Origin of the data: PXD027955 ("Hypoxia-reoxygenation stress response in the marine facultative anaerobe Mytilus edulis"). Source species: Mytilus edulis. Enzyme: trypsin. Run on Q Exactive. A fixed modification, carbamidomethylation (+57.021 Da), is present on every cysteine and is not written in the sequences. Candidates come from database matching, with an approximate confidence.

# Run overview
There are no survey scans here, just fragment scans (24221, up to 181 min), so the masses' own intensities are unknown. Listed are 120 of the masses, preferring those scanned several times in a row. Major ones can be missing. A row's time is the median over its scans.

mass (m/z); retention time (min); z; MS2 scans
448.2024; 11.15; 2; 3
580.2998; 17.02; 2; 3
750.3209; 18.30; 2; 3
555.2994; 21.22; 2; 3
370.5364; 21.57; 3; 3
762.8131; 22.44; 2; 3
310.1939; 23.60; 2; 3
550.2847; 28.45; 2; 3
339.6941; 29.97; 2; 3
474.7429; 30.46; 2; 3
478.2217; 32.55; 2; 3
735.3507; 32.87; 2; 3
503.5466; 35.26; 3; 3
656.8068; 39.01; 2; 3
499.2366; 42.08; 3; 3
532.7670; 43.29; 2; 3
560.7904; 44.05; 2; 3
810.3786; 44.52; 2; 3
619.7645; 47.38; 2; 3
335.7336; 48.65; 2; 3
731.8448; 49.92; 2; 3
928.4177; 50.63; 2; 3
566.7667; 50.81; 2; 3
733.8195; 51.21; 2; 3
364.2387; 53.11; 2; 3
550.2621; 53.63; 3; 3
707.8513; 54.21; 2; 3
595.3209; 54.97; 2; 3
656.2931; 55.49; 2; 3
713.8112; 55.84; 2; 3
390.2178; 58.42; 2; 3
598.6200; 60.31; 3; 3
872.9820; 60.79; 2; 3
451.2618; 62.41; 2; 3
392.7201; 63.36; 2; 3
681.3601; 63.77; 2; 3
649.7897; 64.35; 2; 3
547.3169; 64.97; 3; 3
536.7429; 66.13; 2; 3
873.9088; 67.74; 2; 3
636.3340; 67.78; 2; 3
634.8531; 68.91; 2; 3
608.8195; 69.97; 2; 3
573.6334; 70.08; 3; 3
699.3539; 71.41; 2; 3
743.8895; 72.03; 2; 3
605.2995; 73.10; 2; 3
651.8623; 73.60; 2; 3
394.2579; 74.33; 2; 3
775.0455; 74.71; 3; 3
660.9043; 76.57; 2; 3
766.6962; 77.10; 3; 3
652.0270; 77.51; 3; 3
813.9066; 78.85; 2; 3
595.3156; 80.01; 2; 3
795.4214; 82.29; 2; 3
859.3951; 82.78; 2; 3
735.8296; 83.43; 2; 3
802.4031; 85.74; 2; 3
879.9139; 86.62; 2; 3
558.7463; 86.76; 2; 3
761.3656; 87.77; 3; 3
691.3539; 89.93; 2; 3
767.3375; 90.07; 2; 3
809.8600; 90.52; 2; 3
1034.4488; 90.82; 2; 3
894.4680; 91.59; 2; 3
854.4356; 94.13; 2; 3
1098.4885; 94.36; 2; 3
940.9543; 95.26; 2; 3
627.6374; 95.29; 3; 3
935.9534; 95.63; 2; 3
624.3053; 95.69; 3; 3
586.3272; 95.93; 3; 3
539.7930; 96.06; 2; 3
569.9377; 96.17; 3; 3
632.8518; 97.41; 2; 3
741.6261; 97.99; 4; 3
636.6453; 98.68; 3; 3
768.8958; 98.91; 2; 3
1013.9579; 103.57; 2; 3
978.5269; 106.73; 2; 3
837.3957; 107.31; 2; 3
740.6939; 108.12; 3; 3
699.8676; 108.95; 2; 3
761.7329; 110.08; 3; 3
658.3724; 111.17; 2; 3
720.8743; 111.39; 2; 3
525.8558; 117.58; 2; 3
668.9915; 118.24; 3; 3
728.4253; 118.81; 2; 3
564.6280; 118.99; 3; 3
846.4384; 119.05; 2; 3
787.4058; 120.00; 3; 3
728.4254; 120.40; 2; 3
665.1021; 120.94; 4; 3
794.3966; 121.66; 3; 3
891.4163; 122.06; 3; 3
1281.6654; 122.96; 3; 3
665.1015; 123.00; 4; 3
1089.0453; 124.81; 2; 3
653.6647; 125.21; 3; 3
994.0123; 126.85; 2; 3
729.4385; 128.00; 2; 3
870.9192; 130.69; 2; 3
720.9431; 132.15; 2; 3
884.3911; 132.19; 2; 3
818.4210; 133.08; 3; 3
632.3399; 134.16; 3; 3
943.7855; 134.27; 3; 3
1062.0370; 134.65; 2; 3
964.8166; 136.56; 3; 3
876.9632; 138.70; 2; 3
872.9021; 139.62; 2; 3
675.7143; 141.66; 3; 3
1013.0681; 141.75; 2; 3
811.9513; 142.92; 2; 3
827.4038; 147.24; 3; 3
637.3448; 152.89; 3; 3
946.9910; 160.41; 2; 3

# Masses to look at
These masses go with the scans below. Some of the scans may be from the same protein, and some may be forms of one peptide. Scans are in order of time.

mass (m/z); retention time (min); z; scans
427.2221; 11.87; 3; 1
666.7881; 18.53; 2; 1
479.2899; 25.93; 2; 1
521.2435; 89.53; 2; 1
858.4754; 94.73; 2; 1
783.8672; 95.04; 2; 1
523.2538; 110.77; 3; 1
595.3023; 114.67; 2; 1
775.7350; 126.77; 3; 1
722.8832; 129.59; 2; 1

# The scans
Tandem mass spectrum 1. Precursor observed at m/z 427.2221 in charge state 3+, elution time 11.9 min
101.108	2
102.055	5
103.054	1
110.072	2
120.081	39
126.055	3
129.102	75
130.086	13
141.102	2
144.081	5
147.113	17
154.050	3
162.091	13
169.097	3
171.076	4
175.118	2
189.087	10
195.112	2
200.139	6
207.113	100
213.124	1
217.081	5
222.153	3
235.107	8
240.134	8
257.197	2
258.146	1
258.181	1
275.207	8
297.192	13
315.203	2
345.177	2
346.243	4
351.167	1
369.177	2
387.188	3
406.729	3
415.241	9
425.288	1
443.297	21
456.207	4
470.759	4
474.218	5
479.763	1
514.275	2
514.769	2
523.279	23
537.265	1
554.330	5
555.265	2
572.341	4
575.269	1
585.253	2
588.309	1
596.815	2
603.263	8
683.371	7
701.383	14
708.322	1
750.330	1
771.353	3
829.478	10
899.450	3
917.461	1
Proposed peptides:
- SFSEKEEPAKK, firm, 99%
Interpreted peaks:
mz,ion
207.113,a2
129.102,y1-H2O
120.081,Imm-F
523.279,y9++
443.297,y4
147.113,y1
701.383,y6
297.192,int. PAK
130.086,y1-NH3
829.478,y7
189.087,int. SE-CO
415.241,y7++
240.134,int. EK-H2O
275.207,y2
235.107,b2
683.371,y6-H2O
200.139,int. AK
102.055,Imm-E
554.330,y5-H2O
474.218,int. SEKE
217.081,int. SE
572.341,y5
346.243,y3
470.759,y8-H2O++
406.729,y7-NH3++
387.188,int. EKE
169.097,int. PA
222.153,y4++
257.197,y2-H2O
369.177,int. EKE-H2O
514.275,y9-H2O++
101.108,Imm-K
596.815,y10++
514.769,y9-NH3++
141.102,int. PA-CO
345.177,int. SEK
479.763,y8++
258.146,int. EK
425.288,y4-H2O
708.322,b6
258.181,y2-NH3

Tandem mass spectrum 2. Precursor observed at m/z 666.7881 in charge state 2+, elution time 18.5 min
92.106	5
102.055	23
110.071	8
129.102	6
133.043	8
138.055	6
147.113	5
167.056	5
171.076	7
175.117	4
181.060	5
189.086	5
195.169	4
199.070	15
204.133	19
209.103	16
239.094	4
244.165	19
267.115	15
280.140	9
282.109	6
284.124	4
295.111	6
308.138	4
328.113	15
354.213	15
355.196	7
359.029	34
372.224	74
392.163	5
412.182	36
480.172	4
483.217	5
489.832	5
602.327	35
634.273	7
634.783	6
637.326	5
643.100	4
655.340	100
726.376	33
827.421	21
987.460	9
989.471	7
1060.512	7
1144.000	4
Proposed peptides:
- ESECTAPGEQPK, firm, 99%
Interpreted peaks:
mz,ion
655.340,y6
372.224,y3
412.182,int. PGEQ
726.376,y7
102.055,a1
827.421,y8
244.165,y2
199.070,b2-H2O
328.113,b3-H2O
354.213,y3-H2O
987.460,y9
133.043,Imm-C(cam)
355.196,y3-NH3
129.102,y1-H2O
147.113,y1
189.086,a2
637.326,y6-H2O
284.124,int. PGE

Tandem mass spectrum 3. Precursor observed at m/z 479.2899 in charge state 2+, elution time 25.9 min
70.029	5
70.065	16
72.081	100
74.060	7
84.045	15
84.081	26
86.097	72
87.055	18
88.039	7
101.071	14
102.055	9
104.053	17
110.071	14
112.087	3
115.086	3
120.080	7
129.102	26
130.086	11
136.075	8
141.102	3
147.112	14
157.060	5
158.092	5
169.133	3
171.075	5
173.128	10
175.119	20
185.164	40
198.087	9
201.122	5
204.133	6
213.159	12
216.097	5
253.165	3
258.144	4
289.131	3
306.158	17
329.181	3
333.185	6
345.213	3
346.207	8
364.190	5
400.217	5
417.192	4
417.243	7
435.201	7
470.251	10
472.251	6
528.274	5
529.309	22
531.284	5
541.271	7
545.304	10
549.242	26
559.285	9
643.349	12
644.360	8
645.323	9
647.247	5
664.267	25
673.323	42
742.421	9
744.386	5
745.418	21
Proposed peptides:
- LVTVQAAQK, firm, 99%
Interpreted peaks:
mz,ion
72.081,Imm-V
86.097,Imm-L/I
185.164,a2
84.081,Imm-K-NH3
129.102,y1-H2O
745.418,y7
84.045,Imm-Q-NH3
147.112,y1
101.071,Imm-Q
213.159,b2
130.086,y1-NH3
545.304,y5
346.207,y3
417.243,y4
74.060,Imm-T
528.274,y5-NH3
400.217,y4-NH3
258.144,y2-NH3
329.181,y3-NH3
Likely interfering peptide: QSVNPVTGR [z=2] - y1 175.119, b2 216.097, y3 333.185, y5 529.309, y6 643.349, y7 742.421

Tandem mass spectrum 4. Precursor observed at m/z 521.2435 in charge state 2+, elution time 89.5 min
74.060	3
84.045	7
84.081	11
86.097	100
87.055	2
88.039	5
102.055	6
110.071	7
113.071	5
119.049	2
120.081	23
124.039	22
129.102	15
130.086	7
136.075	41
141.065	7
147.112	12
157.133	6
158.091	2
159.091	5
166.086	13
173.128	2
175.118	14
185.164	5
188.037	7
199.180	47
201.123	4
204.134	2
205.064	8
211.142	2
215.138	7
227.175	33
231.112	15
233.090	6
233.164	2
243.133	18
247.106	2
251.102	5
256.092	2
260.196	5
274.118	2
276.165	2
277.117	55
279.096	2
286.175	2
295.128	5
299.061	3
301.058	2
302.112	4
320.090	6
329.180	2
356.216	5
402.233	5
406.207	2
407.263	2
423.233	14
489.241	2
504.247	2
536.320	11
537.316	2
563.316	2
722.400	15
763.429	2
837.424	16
Proposed peptides:
- GM(ox)DWIFTR, firm, 99%
Interpreted peaks:
mz,ion
86.097,Imm-L/I
120.081,Imm-F
837.424,y6
722.400,y5
175.118,y1
423.233,y3
536.320,y4
205.064,b2
141.065,b2-CH4SO
320.090,b3
159.091,Imm-W
88.039,Imm-D
74.060,Imm-T
406.207,y3-NH3
256.092,b3-CH4SO
489.241,precursor-CH4SO++
276.165,y2
158.091,y1-NH3

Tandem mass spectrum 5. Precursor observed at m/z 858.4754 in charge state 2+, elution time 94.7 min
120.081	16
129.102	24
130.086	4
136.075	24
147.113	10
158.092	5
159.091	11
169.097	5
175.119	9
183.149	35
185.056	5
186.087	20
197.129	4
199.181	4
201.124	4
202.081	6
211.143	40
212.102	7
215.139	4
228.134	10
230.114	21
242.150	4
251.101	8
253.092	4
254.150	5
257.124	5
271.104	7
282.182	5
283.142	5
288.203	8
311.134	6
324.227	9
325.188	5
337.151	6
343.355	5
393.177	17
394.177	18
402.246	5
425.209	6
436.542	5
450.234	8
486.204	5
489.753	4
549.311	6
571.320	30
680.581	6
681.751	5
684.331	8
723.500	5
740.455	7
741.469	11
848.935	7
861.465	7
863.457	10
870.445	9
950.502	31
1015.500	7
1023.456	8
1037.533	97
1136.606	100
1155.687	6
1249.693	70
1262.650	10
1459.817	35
Proposed peptides:
- ANAPIIVSSSNIFVQR, firm, 99%
Interpreted peaks:
mz,ion
1136.606,y10
1037.533,y9
1249.693,y11
211.143,int. PI
183.149,int. PI-CO
1459.817,y13
950.502,y8
186.087,b2
120.081,Imm-F
228.134,int. NI
324.227,int. PII
175.119,y1
450.234,b5-NH3
202.081,int. SN
337.151,b4-NH3
549.311,y4
257.124,b3
402.246,y3
282.182,int. API
169.097,int. AP
158.092,a2

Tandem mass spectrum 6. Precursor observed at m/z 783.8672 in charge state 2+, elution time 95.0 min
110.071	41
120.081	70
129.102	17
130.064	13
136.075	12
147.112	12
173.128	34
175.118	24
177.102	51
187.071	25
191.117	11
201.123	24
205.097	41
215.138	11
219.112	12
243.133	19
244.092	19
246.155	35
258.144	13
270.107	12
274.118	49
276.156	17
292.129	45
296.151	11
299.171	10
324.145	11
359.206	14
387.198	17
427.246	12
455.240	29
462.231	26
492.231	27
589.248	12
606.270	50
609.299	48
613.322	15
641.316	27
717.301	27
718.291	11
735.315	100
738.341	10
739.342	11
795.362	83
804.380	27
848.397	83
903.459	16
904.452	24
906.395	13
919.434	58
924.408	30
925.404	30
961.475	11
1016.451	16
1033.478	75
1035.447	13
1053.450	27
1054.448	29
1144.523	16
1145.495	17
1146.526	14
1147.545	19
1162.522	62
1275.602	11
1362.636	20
Proposed peptides:
- GFSLENAIENSEEK, firm, 99%
Interpreted peaks:
mz,ion
735.315,y6
848.397,y7
1033.478,y9
120.081,Imm-F
919.434,y8
177.102,a2
606.270,y5
274.118,b3-H2O
292.129,b3
205.097,b2
173.128,int. SL-CO
717.301,y6-H2O
492.231,y4
201.123,int. SL
1362.636,y12
244.092,int. EN
243.133,int. LE
276.156,y2
129.102,y1-H2O
387.198,b4-H2O
1016.451,y9-NH3
1144.523,b11-H2O
258.144,y2-H2O
147.112,y1
589.248,y5-NH3
718.291,y6-NH3
215.138,int. LE-CO
1275.602,y11
299.171,int. NAI
Likely interfering peptide: AFVHWYVGEGM(ox)EEGEFSEAR [z=3] - y1 175.118, b2 219.112, y2 246.155, b4 455.240, y4 462.231, y5 609.299, b5 641.316, y6 738.341, y7 795.362, b6 804.380, y8 924.408, y9 1053.450

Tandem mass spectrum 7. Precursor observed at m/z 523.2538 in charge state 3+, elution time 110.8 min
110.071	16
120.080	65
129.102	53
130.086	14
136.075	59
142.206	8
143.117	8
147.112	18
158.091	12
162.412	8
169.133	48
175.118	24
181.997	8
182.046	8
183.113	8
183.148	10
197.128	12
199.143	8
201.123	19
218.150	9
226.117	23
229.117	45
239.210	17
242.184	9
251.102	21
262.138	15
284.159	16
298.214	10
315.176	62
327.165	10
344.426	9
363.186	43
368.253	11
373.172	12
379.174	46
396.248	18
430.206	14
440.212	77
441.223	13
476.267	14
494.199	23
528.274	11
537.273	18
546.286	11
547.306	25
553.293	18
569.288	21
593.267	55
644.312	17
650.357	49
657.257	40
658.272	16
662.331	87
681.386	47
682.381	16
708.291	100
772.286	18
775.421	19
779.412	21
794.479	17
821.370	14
Proposed peptides:
- IDPVSGLIDYDGM(ox)R as its M+1 isotope, firm, 99%
Interpreted peaks:
mz,ion
708.291,y6-CH4SO
315.176,y3-CH4SO
136.075,Imm-Y
593.267,y5-CH4SO
379.174,y3
229.117,b2
657.257,y5
175.118,y1
494.199,y4
569.288,b6
201.123,a2
772.286,y6
284.159,int. PVS
682.381,b7
821.370,y7-CH4SO
158.091,y1-NH3

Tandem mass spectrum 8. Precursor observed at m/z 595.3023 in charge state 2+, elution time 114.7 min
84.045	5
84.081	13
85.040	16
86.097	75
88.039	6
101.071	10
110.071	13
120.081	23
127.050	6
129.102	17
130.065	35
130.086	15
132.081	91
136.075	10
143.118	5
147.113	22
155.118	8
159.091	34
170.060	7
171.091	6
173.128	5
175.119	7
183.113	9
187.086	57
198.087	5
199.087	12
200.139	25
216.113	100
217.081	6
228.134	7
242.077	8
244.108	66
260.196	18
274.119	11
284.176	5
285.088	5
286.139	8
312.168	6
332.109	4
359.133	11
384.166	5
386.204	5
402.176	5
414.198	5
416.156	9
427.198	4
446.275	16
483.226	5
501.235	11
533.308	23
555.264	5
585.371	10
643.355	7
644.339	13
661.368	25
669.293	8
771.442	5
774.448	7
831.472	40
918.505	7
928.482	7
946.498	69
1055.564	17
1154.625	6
Proposed peptides:
- GWDGIQSWLK, firm, 99%
Interpreted peaks:
mz,ion
216.113,a2
86.097,Imm-L/I
946.498,y8
244.108,b2
831.472,y7
159.091,Imm-W
661.368,y5
533.308,y4
147.113,y1
260.196,y2
129.102,y1-H2O
446.275,y3
130.086,y1-NH3
84.081,Imm-K-NH3
644.339,y5-NH3
274.119,int. SW
359.133,b3
101.071,Imm-Q
416.156,b4
286.139,int. DGI
928.482,y8-H2O
643.355,y5-H2O
774.448,y6
88.039,Imm-D
402.176,int. QSW
384.166,int. QSW-H2O
84.045,Imm-Q-NH3
414.198,int. DGIQ
386.204,int. GIQS

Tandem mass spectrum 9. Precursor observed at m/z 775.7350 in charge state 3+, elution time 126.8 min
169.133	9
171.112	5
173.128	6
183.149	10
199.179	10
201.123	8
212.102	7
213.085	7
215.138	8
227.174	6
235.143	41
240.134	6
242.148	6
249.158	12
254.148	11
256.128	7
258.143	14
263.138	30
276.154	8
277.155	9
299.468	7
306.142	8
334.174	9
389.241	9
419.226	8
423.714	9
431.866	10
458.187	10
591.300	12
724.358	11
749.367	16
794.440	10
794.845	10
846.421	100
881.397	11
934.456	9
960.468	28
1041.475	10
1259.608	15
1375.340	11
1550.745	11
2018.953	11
Proposed peptides:
- YVAAYLLASLGGNANPSASDLEK as its M+1 isotope, good, 90%
Interpreted peaks:
mz,ion
846.421,y8
235.143,a2
263.138,b2
960.468,y9
749.367,y7
1259.608,y13
258.143,y2-H2O
249.158,int. YL-CO
591.300,y5
199.179,int. LL-CO
794.440,b7
458.187,int. PSASD
423.714,y8++
334.174,b3
277.155,int. YL
389.241,y3
201.123,int. SL
419.226,int. AAYL
276.154,y2
256.128,int. PSA
212.102,int. NP
173.128,int. SL-CO
227.174,int. LL
242.148,int. VAA
171.112,int. VA

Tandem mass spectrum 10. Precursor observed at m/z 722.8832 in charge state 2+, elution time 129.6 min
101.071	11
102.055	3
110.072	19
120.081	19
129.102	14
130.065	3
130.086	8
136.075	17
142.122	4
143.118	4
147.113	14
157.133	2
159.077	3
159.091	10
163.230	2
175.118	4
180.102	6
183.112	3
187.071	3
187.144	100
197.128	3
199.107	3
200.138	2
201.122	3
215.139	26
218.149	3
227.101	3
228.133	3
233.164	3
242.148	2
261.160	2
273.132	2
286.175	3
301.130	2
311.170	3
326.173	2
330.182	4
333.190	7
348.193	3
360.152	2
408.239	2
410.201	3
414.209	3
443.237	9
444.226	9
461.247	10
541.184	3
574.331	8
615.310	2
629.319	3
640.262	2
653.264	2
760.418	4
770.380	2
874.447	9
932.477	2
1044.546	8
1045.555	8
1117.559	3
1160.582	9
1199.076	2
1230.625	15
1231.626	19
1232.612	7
Proposed peptides:
- TIADGINWLQWK, firm, 99%
Interpreted peaks:
mz,ion
187.144,a2
215.139,b2
1231.626,y10 13C
1230.625,y10
147.113,y1
129.102,y1-H2O
101.071,Imm-Q
159.091,Imm-W
461.247,y3
874.447,y6
444.226,y3-NH3
443.237,y3-H2O
1045.555,y8 13C
130.086,y1-NH3
574.331,y4
1044.546,y8
333.190,y2
760.418,y5
159.077,int. AD-CO
197.128,b2-H2O
414.209,int. INW
187.071,int. AD
228.133,int. IN
286.175,b3
273.132,int. NW-CO
301.130,int. NW
200.138,int. IN-CO
242.148,int. LQ

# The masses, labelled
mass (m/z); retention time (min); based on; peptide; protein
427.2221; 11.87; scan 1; SFSEKEEPAKK; Ribosomal protein L19 (A0A8S3V9Q3)
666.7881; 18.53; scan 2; ESECTAPGEQPK; Bicarbonate transporter-like transmembrane domain-containing protein (A0A8S3UN20)
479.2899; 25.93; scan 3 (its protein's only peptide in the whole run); LVTVQAAQK; Uncharacterized protein (A0A8S3QXC1) (rests on one peptide)
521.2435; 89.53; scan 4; GM(ox)DWIFTR; Bicarbonate transporter-like transmembrane domain-containing protein (A0A8S3UN20)
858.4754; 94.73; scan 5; ANAPIIVSSSNIFVQR; SRCR domain-containing protein (A0A8S3T0M2)
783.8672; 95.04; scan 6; GFSLENAIENSEEK; Uncharacterized protein (A0A8S3U866)
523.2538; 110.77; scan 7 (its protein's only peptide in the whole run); IDPVSGLIDYDGM(ox)R as its M+1 isotope; Serine hydroxymethyltransferase (A0A8S3RQZ8) (rests on one peptide)
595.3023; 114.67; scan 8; GWDGIQSWLK; Tetraspanin (A0A8S3UZA6)
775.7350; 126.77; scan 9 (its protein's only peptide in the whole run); YVAAYLLASLGGNANPSASDLEK as its M+1 isotope; Large ribosomal subunit protein P2 (A0A8S3T991) (rests on one peptide)
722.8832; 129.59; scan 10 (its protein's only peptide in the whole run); TIADGINWLQWK; Fibrinogen C-terminal domain-containing protein (A0A8S3UTU1) (rests on one peptide)

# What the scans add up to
- Scans 2 and 4: 2 peptides of Bicarbonate transporter-like transmembrane domain-containing protein (MEDL_56138, A0A8S3UN20). These scans cover residues 307-318 and 383-390 of its 493 residues.